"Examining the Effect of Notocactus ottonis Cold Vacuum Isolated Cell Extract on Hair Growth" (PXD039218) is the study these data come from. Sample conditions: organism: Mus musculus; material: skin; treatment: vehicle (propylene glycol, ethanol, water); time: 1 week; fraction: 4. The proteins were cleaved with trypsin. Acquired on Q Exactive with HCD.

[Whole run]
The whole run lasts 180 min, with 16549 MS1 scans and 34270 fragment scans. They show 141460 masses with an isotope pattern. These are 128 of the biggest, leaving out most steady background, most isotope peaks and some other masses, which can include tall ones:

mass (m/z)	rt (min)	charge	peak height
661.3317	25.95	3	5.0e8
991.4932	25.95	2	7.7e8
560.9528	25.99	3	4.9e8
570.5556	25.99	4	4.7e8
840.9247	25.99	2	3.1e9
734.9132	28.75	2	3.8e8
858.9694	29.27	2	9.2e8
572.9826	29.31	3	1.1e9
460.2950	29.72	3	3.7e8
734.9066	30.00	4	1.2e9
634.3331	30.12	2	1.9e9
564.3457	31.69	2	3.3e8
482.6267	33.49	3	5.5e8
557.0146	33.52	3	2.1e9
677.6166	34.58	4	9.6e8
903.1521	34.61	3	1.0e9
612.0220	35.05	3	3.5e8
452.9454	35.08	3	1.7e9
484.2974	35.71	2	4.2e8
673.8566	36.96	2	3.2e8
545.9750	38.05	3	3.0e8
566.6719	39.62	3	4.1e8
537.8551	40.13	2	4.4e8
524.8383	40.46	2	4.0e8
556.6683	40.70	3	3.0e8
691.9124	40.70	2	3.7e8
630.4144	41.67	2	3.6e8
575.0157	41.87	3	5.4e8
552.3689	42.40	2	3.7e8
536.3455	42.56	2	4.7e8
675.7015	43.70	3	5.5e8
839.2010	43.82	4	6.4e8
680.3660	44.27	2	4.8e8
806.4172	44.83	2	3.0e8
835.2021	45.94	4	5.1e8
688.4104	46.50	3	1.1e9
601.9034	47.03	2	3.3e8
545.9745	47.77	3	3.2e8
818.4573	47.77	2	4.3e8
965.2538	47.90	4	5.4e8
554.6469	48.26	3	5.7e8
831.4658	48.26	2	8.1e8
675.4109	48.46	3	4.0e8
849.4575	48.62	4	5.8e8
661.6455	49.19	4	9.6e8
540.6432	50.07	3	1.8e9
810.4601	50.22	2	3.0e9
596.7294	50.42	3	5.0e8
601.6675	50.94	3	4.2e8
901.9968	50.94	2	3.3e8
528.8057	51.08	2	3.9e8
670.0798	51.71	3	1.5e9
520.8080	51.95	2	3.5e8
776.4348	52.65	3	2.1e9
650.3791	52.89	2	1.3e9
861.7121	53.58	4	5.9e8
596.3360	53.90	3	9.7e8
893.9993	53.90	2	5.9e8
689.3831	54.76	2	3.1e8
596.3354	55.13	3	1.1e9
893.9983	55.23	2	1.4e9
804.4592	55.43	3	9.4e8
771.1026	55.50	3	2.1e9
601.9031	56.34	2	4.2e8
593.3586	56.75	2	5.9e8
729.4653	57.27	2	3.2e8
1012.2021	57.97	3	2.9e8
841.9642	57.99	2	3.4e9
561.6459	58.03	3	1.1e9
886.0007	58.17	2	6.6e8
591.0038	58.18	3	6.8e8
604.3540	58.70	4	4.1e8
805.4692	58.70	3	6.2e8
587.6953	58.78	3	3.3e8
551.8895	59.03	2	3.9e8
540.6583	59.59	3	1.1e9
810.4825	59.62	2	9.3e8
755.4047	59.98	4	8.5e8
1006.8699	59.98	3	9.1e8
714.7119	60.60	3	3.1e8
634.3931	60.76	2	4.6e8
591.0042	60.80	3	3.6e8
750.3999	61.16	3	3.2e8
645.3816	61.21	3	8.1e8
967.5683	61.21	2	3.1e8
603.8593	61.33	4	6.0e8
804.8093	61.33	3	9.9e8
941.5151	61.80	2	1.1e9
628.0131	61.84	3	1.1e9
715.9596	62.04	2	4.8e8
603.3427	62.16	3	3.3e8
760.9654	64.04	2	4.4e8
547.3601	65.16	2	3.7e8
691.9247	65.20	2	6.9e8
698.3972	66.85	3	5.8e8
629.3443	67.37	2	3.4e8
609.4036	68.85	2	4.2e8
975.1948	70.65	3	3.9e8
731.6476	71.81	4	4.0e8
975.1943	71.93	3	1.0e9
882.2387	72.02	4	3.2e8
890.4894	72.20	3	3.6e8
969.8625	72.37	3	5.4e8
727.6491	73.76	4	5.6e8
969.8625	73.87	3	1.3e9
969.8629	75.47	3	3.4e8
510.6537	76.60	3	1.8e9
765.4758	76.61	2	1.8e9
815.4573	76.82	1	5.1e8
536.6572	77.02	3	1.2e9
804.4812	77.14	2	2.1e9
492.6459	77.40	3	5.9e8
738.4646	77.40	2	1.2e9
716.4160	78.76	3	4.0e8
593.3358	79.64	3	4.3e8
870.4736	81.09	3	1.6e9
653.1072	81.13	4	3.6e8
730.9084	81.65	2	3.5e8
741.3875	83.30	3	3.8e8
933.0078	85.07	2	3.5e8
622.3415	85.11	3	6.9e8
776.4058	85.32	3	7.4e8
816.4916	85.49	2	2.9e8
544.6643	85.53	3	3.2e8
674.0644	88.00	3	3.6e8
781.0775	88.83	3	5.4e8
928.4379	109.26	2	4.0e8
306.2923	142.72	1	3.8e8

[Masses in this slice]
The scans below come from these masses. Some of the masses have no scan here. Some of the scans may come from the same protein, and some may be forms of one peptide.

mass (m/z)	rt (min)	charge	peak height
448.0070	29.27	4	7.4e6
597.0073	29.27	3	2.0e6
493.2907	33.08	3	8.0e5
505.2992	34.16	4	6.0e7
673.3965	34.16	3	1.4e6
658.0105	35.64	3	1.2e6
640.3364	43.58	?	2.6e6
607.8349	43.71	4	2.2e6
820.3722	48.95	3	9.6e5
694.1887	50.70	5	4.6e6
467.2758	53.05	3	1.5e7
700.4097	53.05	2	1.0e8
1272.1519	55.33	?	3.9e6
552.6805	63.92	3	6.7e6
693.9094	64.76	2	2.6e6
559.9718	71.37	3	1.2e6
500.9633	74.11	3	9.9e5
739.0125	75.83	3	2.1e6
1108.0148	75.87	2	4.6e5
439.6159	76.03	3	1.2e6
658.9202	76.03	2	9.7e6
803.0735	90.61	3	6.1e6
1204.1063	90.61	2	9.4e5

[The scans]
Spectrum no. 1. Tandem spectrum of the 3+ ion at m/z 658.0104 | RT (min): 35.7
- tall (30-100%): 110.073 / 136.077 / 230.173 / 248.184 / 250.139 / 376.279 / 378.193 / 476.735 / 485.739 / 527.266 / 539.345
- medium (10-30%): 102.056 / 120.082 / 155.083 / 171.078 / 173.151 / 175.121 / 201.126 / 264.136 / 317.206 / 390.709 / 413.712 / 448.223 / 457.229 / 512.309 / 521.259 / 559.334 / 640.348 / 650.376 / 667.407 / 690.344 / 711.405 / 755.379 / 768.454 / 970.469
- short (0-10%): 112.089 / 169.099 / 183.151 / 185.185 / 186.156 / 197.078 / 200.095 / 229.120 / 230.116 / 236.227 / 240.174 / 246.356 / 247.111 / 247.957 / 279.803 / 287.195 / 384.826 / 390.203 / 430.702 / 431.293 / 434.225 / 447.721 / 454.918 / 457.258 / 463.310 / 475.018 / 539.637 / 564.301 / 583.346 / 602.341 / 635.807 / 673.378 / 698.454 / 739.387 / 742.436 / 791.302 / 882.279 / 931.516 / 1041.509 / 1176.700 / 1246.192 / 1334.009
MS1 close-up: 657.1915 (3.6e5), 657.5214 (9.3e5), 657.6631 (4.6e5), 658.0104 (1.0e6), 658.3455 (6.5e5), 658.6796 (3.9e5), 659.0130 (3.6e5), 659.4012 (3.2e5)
Peak annotations: 110.073 is immonium H | 136.077 is immonium Y | 201.126 is internal LD-28 | 229.120 is internal LD | 230.116 is internal TQ | 230.173 is intact tag | 264.136 is b2^2 | 376.279 is y1 | 378.193 is b4^2 | 390.203 is b1 | 413.712 is b5^2 | 448.223 is b6-18^2 | 457.229 is b6^2 | 457.258 is y5-18^2 | 476.735 is b7-18^2 | 485.739 is b7^2 | 521.259 is b8^2 | 527.266 is b2 | 539.345 is y2 | 640.348 is b3 | 650.376 is y3-17 | 667.407 is y3 | 755.379 is b4 | 768.454 is y4 | 931.516 is y5 | 970.469 is b7 | 1041.509 is b8
Proposed peptide: [+229.1629]-C[+57.0215]HLDASGAYTQYK[+229.1629]
Conf.: confident
Source protein: Integrin beta-4 (Itgb4, A2A863, Mus musculus)

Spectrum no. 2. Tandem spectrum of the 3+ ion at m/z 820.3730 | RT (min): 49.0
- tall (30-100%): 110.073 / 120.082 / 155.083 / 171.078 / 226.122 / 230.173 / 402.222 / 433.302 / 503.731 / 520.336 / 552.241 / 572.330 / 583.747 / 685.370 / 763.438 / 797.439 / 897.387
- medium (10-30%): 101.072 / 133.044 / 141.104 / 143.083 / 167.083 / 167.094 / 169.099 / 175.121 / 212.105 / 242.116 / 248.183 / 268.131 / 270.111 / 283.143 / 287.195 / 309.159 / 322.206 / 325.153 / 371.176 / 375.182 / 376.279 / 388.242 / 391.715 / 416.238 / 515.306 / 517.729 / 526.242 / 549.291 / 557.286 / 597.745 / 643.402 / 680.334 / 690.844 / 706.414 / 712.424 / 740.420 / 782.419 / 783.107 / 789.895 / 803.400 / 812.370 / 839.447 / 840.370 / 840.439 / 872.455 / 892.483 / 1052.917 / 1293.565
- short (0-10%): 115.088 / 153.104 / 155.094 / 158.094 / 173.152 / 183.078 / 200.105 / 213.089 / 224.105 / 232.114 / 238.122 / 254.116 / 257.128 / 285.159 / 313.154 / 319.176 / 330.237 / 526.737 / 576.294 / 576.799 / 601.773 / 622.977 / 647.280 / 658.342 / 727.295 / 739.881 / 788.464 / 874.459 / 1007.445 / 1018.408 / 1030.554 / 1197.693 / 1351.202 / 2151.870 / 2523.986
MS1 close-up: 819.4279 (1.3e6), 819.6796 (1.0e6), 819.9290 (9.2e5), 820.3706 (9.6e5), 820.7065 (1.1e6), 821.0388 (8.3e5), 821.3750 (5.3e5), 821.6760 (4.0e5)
Peak annotations: 110.073 is immonium H | 120.082 is immonium F | 133.044 is immonium C(cam) | 230.173 is intact tag | 287.195 is b1 | 376.279 is y1 | 402.222 is b2 | 433.302 is y2 | 517.729 is b7^2 | 520.336 is y3 | 549.291 is b3 | 597.745 is b8^2 | 647.280 is b9^2 | 680.334 is b4 | 706.414 is y4 | 727.295 is b10^2 | 763.438 is y5 | 812.370 is a5 | 840.370 is b5 | 892.483 is y6 | 897.387 is b6
Proposed peptide: [+229.1629]-GDFMC[+57.0215]GHC[+57.0215]VC[+57.0215]NEGWSGK[+229.1629]
Conf.: confident
Source protein: Integrin beta-4 (Itgb4, A2A863, Mus musculus)

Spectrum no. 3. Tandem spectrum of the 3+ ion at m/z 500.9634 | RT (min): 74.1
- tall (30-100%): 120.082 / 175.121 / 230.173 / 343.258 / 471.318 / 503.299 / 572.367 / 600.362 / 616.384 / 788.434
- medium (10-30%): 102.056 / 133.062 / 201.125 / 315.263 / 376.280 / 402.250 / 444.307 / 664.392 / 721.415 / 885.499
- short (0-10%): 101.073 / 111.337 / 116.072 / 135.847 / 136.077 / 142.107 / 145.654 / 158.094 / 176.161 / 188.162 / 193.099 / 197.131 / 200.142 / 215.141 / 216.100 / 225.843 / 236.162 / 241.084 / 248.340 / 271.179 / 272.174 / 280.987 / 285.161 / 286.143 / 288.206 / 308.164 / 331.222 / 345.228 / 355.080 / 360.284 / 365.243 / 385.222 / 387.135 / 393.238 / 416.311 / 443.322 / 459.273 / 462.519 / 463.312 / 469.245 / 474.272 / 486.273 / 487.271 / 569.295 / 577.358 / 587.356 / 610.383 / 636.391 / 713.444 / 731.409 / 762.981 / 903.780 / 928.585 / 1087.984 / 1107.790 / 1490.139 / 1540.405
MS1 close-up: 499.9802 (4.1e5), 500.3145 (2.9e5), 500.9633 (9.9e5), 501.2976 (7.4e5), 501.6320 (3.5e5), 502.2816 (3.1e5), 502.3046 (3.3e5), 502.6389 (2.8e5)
Peak annotations: 101.073 is immonium Q | 102.056 is immonium E | 158.094 is y1-17 | 175.121 is y1 | 197.131 is internal IT-18 | 215.141 is internal IT | 216.100 is internal TN | 230.173 is intact tag | 271.179 is y2-17 | 286.143 is internal LGD | 288.206 is y2 | 315.263 is a1 | 343.258 is b1 | 385.222 is y3-17 | 402.250 is y3 | 443.322 is a2 | 471.318 is b2 | 486.273 is y4-17 | 503.299 is y4 | 572.367 is a3 | 600.362 is b3 | 616.384 is y5 | 713.444 is b4 | 731.409 is y6 | 788.434 is y7 | 885.499 is b6
Proposed peptide: [+229.1629]-IQELGDITNLR
Conf.: confident
Source protein: Laminin subunit beta-3 (Lamb3, Q61087, Mus musculus)

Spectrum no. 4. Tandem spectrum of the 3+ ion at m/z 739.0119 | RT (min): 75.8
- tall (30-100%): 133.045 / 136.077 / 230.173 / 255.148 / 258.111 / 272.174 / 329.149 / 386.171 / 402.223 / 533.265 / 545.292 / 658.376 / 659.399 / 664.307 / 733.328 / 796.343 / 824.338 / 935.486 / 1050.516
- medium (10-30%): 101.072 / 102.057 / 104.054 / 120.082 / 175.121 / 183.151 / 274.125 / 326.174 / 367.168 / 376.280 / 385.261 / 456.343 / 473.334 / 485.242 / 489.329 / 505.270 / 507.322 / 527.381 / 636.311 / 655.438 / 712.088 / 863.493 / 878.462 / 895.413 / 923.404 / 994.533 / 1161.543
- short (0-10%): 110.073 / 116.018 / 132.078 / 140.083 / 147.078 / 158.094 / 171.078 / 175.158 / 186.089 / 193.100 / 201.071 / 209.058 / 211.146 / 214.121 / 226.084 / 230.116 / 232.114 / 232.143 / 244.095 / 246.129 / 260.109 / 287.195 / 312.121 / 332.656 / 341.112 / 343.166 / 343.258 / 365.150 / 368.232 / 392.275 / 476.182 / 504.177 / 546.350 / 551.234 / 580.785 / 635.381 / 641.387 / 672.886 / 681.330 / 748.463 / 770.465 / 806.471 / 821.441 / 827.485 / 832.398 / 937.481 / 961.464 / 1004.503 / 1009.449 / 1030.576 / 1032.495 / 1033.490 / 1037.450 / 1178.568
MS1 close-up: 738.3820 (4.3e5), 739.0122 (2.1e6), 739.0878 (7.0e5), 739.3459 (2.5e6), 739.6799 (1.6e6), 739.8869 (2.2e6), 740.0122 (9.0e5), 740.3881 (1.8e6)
Peak annotations: 101.072 is immonium Q | 104.054 is immonium M | 133.045 is immonium C(cam) | 136.077 is immonium Y | 158.094 is y1-17 | 175.121 is y1 | 183.151 is internal IP-28 | 211.146 is internal IP | 214.121 is internal VN | 230.173 is intact tag | 232.114 is internal C[+57.0215]V-28 | 244.095 is internal QN[+0.9840] | 246.129 is internal LC[+57.0215]-28 | 255.148 is y2-17 | 260.109 is internal C[+57.0215]V | 272.174 is y2 | 274.125 is internal LC[+57.0215] | 287.195 is b1 | 368.232 is y3-17 | 385.261 is y3 | 402.223 is b2 | 505.270 is a3 | 533.265 is b3 | 545.292 is y4 | 636.311 is a4 | 658.376 is y5 | 664.307 is b4 | 796.343 is a5 | 821.441 is y6 | 824.338 is b5 | 878.462 is y7 | 895.413 is a6 | 923.404 is b6 | 935.486 is y8 | 1033.490 is y9-17 | 1037.450 is b7 | 1050.516 is y9 | 1161.543 is y10-17 | 1178.568 is y10
Proposed peptide: [+229.1629]-GDMMC[+57.0215]VNQN[+0.9840]GGYLC[+57.0215]IPR
Conf.: confident
Source protein: Fibulin-5 (Fbln5, Q9WVH9, Mus musculus)

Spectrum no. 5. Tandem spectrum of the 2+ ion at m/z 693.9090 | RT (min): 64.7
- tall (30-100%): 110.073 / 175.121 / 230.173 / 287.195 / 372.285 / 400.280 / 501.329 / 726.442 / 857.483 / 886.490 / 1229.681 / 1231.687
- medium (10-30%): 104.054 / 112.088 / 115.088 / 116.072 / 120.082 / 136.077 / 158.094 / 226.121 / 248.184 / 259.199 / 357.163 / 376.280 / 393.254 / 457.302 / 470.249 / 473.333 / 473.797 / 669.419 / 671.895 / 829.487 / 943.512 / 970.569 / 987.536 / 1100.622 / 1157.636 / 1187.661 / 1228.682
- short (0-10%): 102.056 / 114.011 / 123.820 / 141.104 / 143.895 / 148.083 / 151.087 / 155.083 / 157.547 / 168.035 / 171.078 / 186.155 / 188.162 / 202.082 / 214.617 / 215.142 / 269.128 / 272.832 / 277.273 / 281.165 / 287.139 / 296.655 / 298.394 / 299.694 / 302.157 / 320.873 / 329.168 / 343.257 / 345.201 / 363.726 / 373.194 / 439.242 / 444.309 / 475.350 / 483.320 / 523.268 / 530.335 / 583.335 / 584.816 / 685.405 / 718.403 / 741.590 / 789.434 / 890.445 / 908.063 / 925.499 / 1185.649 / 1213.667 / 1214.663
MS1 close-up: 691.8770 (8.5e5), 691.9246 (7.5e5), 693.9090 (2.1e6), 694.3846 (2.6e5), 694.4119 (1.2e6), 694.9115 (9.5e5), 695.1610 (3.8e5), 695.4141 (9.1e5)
Peak annotations: 102.056 is immonium E | 104.054 is immonium M | 112.088 is immonium R-17 | 158.094 is y1-17 | 175.121 is y1 | 215.142 is internal LT | 226.121 is internal PAG | 230.173 is intact tag | 259.199 is a1 | 287.139 is y2-17 | 287.195 is b1 | 302.157 is internal GML | 357.163 is internal PAGM | 372.285 is a2 | 373.194 is internal AGML | 400.280 is b2 | 470.249 is internal PAGML | 473.333 is a3 | 483.320 is b3-18 | 501.329 is b3 | 530.335 is y4 | 583.335 is internal PAGMLI | 669.419 is b5 | 718.403 is y6 | 726.442 is b6 | 789.434 is y7 | 829.487 is a7 | 857.483 is b7 | 886.490 is y8 | 970.569 is b8 | 987.536 is y9 | 1100.622 is y10
Proposed peptide: [+229.1629]-GLTPAGMLIER
Conf.: confident
Source protein: Laminin subunit beta-3 (Lamb3, Q61087, Mus musculus)

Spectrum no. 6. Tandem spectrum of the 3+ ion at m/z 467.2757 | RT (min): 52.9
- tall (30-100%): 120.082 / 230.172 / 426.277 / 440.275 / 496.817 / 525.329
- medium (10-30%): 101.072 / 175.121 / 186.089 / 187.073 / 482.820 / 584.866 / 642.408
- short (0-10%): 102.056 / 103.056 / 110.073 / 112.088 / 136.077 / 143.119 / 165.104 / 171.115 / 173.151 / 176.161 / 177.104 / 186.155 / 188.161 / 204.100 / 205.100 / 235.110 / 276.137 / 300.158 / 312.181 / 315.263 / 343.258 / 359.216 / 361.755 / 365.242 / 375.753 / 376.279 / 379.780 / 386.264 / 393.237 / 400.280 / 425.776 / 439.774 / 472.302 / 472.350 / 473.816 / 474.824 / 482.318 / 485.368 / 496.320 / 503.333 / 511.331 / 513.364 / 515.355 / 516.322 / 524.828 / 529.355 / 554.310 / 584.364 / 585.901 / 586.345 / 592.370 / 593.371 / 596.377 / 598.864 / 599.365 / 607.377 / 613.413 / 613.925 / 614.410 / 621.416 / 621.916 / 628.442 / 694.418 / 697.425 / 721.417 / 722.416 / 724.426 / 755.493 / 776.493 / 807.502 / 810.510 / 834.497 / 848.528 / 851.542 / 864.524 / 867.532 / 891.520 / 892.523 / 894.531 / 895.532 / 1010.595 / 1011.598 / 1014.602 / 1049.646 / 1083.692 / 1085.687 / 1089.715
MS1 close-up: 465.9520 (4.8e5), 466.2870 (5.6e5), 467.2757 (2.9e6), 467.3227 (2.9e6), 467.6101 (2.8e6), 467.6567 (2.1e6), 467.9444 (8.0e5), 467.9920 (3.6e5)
Peak annotations: 101.072 is immonium Q | 102.056 is immonium E | 120.082 is immonium F | 136.077 is immonium Y | 143.119 is internal LG-28 | 171.115 is internal LG | 177.104 is internal GF-28 | 186.089 is y2-18 | 187.073 is y2-17 | 204.100 is y2 | 205.100 is internal GF | 230.172 is intact tag | 276.137 is internal FQ | 300.158 is internal ELG | 365.242 is a1 | 375.753 is b2^2 | 393.237 is b1 | 440.275 is b3^2 | 496.817 is b4^2 | 516.322 is b5-18^2 | 525.329 is b5^2 | 598.864 is b6^2 | 599.365 is b6^2 iso1 | 851.542 is a3 | 1049.646 is b5
Proposed peptide: [+229.1629]-YK[+229.1629]ELGFQG
Conf.: confident
Source protein: Myoglobin (Mb, P04247, Mus musculus)

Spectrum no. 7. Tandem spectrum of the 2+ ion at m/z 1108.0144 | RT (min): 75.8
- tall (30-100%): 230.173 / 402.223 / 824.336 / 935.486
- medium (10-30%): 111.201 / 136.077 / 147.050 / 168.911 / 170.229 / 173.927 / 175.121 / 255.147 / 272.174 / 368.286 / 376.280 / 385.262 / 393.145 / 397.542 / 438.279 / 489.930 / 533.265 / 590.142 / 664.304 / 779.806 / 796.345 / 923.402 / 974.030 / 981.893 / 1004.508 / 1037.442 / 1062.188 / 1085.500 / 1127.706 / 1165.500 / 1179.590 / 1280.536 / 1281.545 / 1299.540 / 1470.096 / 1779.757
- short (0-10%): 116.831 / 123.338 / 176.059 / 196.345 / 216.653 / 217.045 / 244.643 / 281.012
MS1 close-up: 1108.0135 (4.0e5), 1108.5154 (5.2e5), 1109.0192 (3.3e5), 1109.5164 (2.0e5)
Same neutral mass as scan 4, in a different charge state and at about the same time. Recurring here: that scan's b4, b5, b6, b7, y1, y2, y3 and y8.
Peak annotations: 136.077 is immonium Y | 175.121 is y1 | 230.173 is intact tag | 255.147 is y2-17 | 272.174 is y2 | 385.262 is y3 | 393.145 is internal N[+0.9840]GGY | 402.223 is b2 | 533.265 is b3 | 664.304 is b4 | 796.345 is a5 | 824.336 is b5 | 923.402 is b6 | 935.486 is y8 | 1037.442 is b7 | 1165.500 is b8 | 1280.536 is b9 | 1281.545 is b9 iso1
Proposed peptide: [+229.1629]-GDMMC[+57.0215]VNQN[+0.9840]GGYLC[+57.0215]IPR
Conf.: probable
Source protein: Fibulin-5 (Fbln5, Q9WVH9, Mus musculus)

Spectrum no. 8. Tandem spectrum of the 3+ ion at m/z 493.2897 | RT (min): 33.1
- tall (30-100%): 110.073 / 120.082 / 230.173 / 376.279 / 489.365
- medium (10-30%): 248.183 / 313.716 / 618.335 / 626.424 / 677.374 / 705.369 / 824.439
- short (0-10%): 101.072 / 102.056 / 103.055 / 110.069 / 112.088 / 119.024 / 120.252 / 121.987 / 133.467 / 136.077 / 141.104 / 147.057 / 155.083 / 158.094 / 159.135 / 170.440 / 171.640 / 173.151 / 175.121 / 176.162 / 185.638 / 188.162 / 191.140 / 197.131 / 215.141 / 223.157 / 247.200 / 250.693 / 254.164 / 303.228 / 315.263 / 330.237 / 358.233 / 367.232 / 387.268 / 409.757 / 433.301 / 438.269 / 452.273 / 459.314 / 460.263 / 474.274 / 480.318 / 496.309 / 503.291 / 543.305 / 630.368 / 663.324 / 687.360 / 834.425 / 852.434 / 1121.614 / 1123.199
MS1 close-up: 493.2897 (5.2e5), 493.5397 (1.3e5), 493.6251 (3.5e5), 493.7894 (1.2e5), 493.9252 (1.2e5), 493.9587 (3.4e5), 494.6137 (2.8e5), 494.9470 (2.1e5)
Peak annotations: 102.056 is immonium E | 110.073 is immonium H | 120.082 is immonium F | 230.173 is intact tag | 303.228 is a1 | 313.716 is y3^2 | 376.279 is y1 | 460.263 is b2 | 489.365 is y2 | 543.305 is b3-18 | 618.335 is b4 | 626.424 is y3 | 677.374 is a5 | 687.360 is b5-18 | 705.369 is b5 | 824.439 is a6 | 834.425 is b6-18 | 852.434 is b6
Proposed peptide: [+229.1629]-TETGSFHIK[+229.1629]
Conf.: confident
Source protein: Integrin beta-4 (Itgb4, A2A863, Mus musculus)

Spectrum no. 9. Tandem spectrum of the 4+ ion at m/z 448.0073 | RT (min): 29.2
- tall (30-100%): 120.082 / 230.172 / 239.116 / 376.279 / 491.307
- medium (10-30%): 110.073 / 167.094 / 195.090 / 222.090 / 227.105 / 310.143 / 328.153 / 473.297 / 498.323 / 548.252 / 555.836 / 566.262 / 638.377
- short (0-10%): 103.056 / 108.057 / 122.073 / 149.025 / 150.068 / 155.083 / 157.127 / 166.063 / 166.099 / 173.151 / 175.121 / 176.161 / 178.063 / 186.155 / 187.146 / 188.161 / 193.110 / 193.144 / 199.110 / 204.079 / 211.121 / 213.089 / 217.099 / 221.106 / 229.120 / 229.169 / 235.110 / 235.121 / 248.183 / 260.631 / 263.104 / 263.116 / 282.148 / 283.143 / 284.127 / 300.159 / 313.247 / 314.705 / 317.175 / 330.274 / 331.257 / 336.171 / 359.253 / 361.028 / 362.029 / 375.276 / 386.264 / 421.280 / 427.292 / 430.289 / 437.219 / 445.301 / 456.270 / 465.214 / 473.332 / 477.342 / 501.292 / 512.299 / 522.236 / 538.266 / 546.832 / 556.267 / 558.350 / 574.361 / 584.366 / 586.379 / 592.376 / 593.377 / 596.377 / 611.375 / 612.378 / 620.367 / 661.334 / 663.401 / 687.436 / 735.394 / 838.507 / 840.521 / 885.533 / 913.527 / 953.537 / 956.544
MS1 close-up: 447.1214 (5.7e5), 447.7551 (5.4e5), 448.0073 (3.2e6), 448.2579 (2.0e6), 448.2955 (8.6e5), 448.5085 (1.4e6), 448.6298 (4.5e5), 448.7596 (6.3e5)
Peak annotations: 110.073 is immonium H | 120.082 is immonium F | 199.110 is internal PE-28 | 211.121 is a2 | 221.106 is b2-18 | 227.105 is internal PE | 229.120 is internal LD | 230.172 is intact tag | 235.110 is internal FD-28 | 235.121 is internal HP | 239.116 is b2 | 263.104 is internal FD | 310.143 is internal PET-18 | 328.153 is internal PET | 336.171 is b3 | 359.253 is y1-17 | 376.279 is y1 | 437.219 is a4 | 465.214 is b4 | 473.297 is y2-18 | 491.307 is y2 | 498.323 is y4^2 | 538.266 is a5 | 546.832 is y5-18^2 | 548.252 is b5-18 | 555.836 is y5^2 | 556.267 is internal PETLD | 566.262 is b5 | 586.379 is internal LDK[+229.1629] | 612.378 is y6^2 | 620.367 is y3-18 | 638.377 is y3 | 661.334 is b6-18 | 735.394 is internal DK[+229.1629]FD | 913.527 is internal PETLDK[+229.1629]
Proposed peptide: THPETLDK[+229.1629]FDK[+229.1629]
Conf.: confident
Source protein: Myoglobin (Mb, P04247, Mus musculus)

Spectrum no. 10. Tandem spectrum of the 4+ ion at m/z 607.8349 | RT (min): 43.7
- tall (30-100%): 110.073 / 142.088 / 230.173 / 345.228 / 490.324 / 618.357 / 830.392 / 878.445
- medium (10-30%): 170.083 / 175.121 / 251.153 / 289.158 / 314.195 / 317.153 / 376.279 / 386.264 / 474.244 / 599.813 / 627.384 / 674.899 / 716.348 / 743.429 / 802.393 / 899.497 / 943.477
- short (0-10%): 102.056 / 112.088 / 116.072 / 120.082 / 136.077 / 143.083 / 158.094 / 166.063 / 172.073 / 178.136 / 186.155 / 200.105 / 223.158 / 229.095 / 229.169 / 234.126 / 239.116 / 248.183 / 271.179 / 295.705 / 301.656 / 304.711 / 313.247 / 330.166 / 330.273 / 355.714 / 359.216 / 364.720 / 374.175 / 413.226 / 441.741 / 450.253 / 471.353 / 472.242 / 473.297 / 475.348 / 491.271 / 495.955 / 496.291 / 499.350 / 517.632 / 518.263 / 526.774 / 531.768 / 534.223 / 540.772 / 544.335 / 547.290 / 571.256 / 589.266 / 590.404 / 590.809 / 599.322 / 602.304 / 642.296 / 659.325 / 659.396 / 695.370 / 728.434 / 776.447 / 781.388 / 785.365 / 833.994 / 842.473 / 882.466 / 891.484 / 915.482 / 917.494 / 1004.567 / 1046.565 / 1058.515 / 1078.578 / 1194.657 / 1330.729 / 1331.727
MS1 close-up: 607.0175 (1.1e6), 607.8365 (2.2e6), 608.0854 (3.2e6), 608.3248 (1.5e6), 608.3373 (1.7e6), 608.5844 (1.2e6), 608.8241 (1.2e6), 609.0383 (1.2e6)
Peak annotations: 102.056 is immonium E | 110.073 is immonium H | 112.088 is immonium R-17 | 120.082 is immonium F | 158.094 is y1-17 | 172.073 is internal GN | 175.121 is y1 | 223.158 is internal IH-28 | 229.095 is internal GGN | 230.173 is intact tag | 251.153 is internal IH | 271.179 is y2-17 | 345.228 is y3 | 359.216 is b1 | 471.353 is internal LK[+229.1629] | 474.244 is b2 | 495.955 is y11^3 | 496.291 is y11^3 iso1 | 517.632 is b10^3 | 531.768 is b8-18^2 | 534.223 is internal PSFSD | 540.772 is b8^2 | 547.290 is y5 | 602.304 is b3 | 618.357 is y9^2 | 642.296 is b4-17 | 659.325 is b4 | 674.899 is y10^2 | 695.370 is b15^3 | 716.348 is b5 | 743.429 is y11^2 | 781.388 is y7 | 802.393 is a6 | 830.392 is b6 | 878.445 is y8 | 915.482 is a7 | 943.477 is b7
Proposed peptide: [+229.1629]-EDQGGNIHLK[+229.1629]PSFSDGLR
Conf.: confident
Source protein: Integrin beta-4 (Itgb4, A2A863, Mus musculus)

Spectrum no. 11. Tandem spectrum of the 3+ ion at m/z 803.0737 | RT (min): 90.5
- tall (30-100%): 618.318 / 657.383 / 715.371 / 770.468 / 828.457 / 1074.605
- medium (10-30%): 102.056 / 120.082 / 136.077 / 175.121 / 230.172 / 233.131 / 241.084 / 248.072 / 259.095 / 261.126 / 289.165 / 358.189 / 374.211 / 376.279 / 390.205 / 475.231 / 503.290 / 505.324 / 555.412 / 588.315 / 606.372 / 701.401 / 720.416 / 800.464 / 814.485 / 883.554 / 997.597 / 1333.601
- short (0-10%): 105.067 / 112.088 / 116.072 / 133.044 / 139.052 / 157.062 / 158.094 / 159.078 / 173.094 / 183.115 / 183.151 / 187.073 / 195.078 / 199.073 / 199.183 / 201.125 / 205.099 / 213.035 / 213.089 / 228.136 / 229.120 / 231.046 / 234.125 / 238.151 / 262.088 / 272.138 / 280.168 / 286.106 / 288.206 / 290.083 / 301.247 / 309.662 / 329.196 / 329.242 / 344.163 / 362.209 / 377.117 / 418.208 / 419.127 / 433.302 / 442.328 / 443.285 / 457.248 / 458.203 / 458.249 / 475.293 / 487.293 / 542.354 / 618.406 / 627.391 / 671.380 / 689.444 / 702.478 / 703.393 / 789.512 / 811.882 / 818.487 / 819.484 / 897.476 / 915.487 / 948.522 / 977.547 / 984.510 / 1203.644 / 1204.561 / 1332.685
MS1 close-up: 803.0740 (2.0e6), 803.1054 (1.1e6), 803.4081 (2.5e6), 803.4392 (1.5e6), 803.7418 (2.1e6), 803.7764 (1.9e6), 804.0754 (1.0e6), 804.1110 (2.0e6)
Peak annotations: 102.056 is immonium E | 112.088 is immonium R-17 | 133.044 is immonium C(cam) | 136.077 is immonium Y | 158.094 is y1-17 | 159.078 is internal GE-28 | 175.121 is y1 | 183.115 is internal IS-18 | 187.073 is internal GE | 201.125 is internal IS | 213.089 is internal DP | 229.120 is internal ID | 230.172 is intact tag | 233.131 is internal PY-28 | 241.084 is internal EE-18 | 248.072 is internal SC[+57.0215] | 259.095 is internal EE | 261.126 is internal PY | 262.088 is internal C[+57.0215]E-28 | 272.138 is y2-17 | 289.165 is y2 | 290.083 is internal C[+57.0215]E | 362.209 is a1 | 374.211 is internal PYL | 377.117 is internal SC[+57.0215]E | 390.205 is b1 | 418.208 is y3 | 419.127 is internal C[+57.0215]EE | 458.203 is y4-17 | 475.231 is y4 | 475.293 is a2 | 487.293 is internal PYLL | 503.290 is b2 | 588.315 is y5 | 618.318 is b3 | 701.401 is y6 | 715.371 is b4 | 800.464 is a5 | 814.485 is y7 | 828.457 is b5 | 897.476 is b6-18 | 915.487 is b6 | 977.547 is y8 | 1074.605 is y9 | 1203.644 is y10 | 1204.561 is b8 | 1332.685 is y11 | 1333.601 is b9
Proposed peptide: [+229.1629]-C[+57.0215]IDPISC[+57.0215]EEPYLLIGENR
Conf.: confident
Source protein: Fibulin-5 (Fbln5, Q9WVH9, Mus musculus)

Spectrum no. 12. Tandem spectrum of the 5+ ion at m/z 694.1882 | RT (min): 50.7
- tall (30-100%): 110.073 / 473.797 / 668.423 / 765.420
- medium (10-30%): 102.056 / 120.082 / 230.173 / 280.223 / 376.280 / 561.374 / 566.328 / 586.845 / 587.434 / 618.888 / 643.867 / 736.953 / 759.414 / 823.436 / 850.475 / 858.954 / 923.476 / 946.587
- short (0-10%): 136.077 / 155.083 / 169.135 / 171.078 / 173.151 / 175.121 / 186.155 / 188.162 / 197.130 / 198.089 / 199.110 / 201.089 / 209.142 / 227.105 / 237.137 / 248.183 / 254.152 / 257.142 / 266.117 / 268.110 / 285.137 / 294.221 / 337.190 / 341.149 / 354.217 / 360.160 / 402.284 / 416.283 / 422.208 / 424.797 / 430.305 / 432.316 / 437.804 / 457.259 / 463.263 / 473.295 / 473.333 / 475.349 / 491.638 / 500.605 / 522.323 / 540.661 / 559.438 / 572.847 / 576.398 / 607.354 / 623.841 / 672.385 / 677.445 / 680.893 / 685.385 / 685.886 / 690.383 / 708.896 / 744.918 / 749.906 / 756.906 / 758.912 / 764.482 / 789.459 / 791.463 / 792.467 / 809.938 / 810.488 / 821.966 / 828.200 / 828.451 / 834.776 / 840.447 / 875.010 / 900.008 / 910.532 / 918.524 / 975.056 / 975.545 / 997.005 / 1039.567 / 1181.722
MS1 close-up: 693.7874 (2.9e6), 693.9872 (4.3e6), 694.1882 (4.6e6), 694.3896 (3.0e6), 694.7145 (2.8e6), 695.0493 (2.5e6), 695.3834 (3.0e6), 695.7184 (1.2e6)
Peak annotations: none
Proposed peptide: no reliable match

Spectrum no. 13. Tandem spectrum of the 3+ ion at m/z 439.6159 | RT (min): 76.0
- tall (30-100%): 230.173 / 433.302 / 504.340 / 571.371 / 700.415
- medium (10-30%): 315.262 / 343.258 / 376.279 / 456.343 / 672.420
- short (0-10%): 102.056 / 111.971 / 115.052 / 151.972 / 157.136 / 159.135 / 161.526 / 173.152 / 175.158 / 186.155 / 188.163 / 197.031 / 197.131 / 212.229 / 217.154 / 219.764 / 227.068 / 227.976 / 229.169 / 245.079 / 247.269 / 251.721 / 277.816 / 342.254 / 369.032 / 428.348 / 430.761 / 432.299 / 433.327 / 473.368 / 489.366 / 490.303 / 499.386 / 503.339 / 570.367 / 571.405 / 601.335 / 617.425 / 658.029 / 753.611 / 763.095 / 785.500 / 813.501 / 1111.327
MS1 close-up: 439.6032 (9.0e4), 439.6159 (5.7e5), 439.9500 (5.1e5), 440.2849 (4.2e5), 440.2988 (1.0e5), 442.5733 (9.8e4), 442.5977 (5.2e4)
Peak annotations: 102.056 is immonium E | 217.154 is y2^2 | 227.068 is internal DE-18 | 230.173 is intact tag | 245.079 is internal DE | 315.262 is a1 | 343.258 is b1 | 376.279 is y1 | 428.348 is a2 | 433.302 is y2 | 456.343 is b2 | 504.340 is y3 | 571.371 is b3 | 617.425 is y4 | 672.420 is a4 | 700.415 is b4 | 785.500 is a5 | 813.501 is b5
Proposed peptide: [+229.1629]-LLDELAGK[+229.1629]
Conf.: confident
Source protein: Laminin subunit beta-1 (Lamb1, P02469, Mus musculus)

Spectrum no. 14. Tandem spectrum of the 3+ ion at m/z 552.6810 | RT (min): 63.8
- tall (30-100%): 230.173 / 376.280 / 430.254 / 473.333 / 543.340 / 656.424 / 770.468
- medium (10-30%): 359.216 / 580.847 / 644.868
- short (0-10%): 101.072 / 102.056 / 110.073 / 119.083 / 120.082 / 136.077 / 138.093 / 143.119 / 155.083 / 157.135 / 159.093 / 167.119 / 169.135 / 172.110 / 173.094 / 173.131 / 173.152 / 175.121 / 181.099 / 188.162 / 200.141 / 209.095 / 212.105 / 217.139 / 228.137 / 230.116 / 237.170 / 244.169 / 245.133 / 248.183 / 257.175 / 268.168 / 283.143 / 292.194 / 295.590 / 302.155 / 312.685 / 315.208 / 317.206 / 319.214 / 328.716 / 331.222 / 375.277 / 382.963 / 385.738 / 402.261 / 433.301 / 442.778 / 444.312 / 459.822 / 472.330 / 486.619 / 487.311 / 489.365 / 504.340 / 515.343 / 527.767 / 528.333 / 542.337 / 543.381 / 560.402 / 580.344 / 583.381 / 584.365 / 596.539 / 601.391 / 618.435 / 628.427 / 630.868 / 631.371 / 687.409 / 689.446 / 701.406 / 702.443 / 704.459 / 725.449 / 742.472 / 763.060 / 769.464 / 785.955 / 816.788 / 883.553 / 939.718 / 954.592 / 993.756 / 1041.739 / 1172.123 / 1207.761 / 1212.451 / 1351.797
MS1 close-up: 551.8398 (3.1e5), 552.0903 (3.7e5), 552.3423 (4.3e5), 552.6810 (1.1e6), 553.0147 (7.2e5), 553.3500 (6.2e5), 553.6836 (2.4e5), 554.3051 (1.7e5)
Peak annotations: 101.072 is immonium Q | 102.056 is immonium E | 155.083 is internal AT-18 | 173.094 is internal AT | 200.141 is internal IN-28 | 212.105 is internal TQ-18 | 228.137 is internal IN | 230.116 is internal TQ | 230.173 is intact tag | 237.170 is y2^2 | 331.222 is a1 | 359.216 is b1 | 376.280 is y1 | 402.261 is a2 | 430.254 is b2 | 473.333 is y2 | 515.343 is a3 | 543.340 is b3 | 583.381 is y3-18 | 584.365 is y3-17 | 601.391 is y3 | 628.427 is a4 | 656.424 is b4 | 702.443 is y4 | 742.472 is a5 | 770.468 is b5 | 883.553 is b6 | 954.592 is b7
Proposed peptide: [+229.1629]-EAIINLATQPK[+229.1629]
Conf.: confident
Source protein: Integrin beta-4 (Itgb4, A2A863, Mus musculus)

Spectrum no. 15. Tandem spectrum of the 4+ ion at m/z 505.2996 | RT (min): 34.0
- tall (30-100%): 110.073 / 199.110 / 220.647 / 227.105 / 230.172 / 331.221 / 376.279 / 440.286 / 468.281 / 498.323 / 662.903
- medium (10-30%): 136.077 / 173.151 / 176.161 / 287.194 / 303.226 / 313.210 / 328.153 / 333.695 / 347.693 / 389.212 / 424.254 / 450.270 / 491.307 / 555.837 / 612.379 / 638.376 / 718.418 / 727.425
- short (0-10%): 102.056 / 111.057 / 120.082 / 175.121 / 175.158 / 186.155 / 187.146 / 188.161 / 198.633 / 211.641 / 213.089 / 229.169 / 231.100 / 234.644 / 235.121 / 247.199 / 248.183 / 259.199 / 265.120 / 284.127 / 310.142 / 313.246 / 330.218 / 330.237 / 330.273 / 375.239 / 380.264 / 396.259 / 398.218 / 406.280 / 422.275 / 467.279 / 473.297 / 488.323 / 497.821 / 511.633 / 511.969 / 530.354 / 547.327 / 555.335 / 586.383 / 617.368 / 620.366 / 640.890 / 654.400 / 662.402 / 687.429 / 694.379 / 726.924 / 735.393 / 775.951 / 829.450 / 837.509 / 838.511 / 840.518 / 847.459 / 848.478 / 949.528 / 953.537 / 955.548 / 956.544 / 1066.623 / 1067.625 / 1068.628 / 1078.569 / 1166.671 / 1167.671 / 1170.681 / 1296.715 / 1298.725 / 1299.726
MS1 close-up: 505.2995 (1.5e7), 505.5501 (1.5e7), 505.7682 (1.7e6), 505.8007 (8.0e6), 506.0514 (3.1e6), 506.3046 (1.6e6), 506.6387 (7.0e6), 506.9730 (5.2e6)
Against scan 9, this peptide measures about 229.17 Da heavier. The peaks in common include that scan's y1, y2, y3, y4^2, y5^2 and y6^2. Shifted by that mass: that scan's b2 to 468.281, b4 to 694.379.
Peak annotations: 102.056 is immonium E | 110.073 is immonium H | 120.082 is immonium F | 199.110 is internal PE-28 | 213.089 is internal ET-18 | 227.105 is internal PE | 230.172 is intact tag | 231.100 is internal ET | 234.644 is b2^2 | 235.121 is internal HP | 303.226 is a1 | 310.142 is internal PET-18 | 328.153 is internal PET | 331.221 is b1 | 347.693 is b4^2 | 376.279 is y1 | 389.212 is b5-18^2 | 398.218 is b5^2 | 440.286 is a2 | 450.270 is b2-18 | 468.281 is b2 | 473.297 is y2-18 | 491.307 is y2 | 498.323 is y4^2 | 547.327 is b3-18 | 555.837 is y5^2 | 586.383 is internal LDK[+229.1629] | 612.379 is y6^2 | 620.366 is y3-18 | 638.376 is y3 | 662.903 is y7^2 | 687.429 is internal TLDK[+229.1629] | 694.379 is b4 | 718.418 is y8-18^2 | 727.425 is y8^2 | 735.393 is internal DK[+229.1629]FD | 775.951 is y9^2
Proposed peptide: [+229.1629]-THPETLDK[+229.1629]FDK[+229.1629]
Conf.: confident
Source protein: Myoglobin (Mb, P04247, Mus musculus)

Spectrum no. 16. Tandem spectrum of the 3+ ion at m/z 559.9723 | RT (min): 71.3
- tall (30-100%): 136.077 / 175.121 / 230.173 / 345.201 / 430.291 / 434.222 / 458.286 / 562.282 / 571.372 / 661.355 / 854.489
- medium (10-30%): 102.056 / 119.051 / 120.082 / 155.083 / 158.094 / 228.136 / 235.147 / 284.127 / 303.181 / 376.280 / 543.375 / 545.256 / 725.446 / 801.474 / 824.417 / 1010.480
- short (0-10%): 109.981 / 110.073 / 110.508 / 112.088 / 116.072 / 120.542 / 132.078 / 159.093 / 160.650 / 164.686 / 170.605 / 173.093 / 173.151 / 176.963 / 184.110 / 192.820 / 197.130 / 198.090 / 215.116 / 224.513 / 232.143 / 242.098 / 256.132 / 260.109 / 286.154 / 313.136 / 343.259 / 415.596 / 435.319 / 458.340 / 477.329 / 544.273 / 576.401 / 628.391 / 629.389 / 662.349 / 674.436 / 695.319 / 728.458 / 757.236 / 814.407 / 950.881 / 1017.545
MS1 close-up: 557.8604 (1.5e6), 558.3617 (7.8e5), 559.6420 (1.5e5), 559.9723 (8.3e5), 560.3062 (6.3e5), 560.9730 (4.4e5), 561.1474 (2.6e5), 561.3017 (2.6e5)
Peak annotations: 102.056 is immonium E | 112.088 is immonium R-17 | 136.077 is immonium Y | 155.083 is internal PG | 158.094 is y1-17 | 175.121 is y1 | 215.116 is y2-17 | 228.136 is internal VQ | 230.173 is intact tag | 232.143 is y2 | 260.109 is internal QM | 284.127 is internal PGE | 286.154 is y3-17 | 303.181 is y3 | 345.201 is b1 | 430.291 is a2 | 434.222 is y4 | 458.286 is b2 | 543.375 is a3 | 545.256 is y5-17 | 562.282 is y5 | 571.372 is b3 | 661.355 is y6 | 725.446 is b5 | 824.417 is y7 | 854.489 is b6 | 1010.480 is y9
Proposed peptide: [+229.1629]-DLLPGEYVQMAGR
Conf.: confident
Source protein: Superkiller complex protein 2 (Skic2, Q6NZR5, Mus musculus)

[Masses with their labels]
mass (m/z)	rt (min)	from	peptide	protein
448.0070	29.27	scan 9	THPETLDK[+229.1629]FDK[+229.1629]	Mb
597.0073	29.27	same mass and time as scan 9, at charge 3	THPETLDK[+229.1629]FDK[+229.1629]	Mb
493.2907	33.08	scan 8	[+229.1629]-TETGSFHIK[+229.1629]	Itgb4
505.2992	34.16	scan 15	[+229.1629]-THPETLDK[+229.1629]FDK[+229.1629]	Mb
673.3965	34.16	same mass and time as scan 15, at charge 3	[+229.1629]-THPETLDK[+229.1629]FDK[+229.1629]	Mb
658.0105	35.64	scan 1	[+229.1629]-C[+57.0215]HLDASGAYTQYK[+229.1629]	Itgb4
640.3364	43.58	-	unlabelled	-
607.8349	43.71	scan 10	[+229.1629]-EDQGGNIHLK[+229.1629]PSFSDGLR	Itgb4
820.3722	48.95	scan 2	[+229.1629]-GDFMC[+57.0215]GHC[+57.0215]VC[+57.0215]NEGWSGK[+229.1629]	Itgb4
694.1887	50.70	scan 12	unlabelled	-
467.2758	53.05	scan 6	[+229.1629]-YK[+229.1629]ELGFQG	Mb
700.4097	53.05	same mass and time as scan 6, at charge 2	[+229.1629]-YK[+229.1629]ELGFQG	Mb
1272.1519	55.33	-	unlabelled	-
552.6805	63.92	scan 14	[+229.1629]-EAIINLATQPK[+229.1629]	Itgb4
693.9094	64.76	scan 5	[+229.1629]-GLTPAGMLIER	Lamb3
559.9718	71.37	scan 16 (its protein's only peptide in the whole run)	[+229.1629]-DLLPGEYVQMAGR	Skic2 (rests on one peptide)
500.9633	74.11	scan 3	[+229.1629]-IQELGDITNLR	Lamb3
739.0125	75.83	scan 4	[+229.1629]-GDMMC[+57.0215]VNQN[+0.9840]GGYLC[+57.0215]IPR	Fbln5
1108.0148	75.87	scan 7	[+229.1629]-GDMMC[+57.0215]VNQN[+0.9840]GGYLC[+57.0215]IPR	Fbln5
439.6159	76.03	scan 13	[+229.1629]-LLDELAGK[+229.1629]	Lamb1
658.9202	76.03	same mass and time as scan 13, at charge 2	[+229.1629]-LLDELAGK[+229.1629]	Lamb1
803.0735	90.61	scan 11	[+229.1629]-C[+57.0215]IDPISC[+57.0215]EEPYLLIGENR	Fbln5
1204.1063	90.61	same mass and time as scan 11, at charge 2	[+229.1629]-C[+57.0215]IDPISC[+57.0215]EEPYLLIGENR	Fbln5

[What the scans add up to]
- Scans 1, 2, 8, 10 and 14: 5 peptides of Integrin beta-4 (Itgb4, A2A863, Mus musculus). These scans cover residues 289-301, 394-402, 430-447, 474-490 and 1313-1323 of its 1818 residues.
- Scans 3 and 5: 2 peptides of Laminin subunit beta-3 (Lamb3, Q61087, Mus musculus). These scans cover residues 125-135 and 208-218 of its 1168 residues.
- Scans 4, 7 and 11: 2 peptides of Fibulin-5 (Fbln5, Q9WVH9, Mus musculus). These scans cover residues 55-71 and 314-331 of its 448 residues.
- Scans 6, 9 and 15: 2 peptides of Myoglobin (Mb, P04247, Mus musculus). These scans cover residues 36-46 and 147-154 of its 154 residues.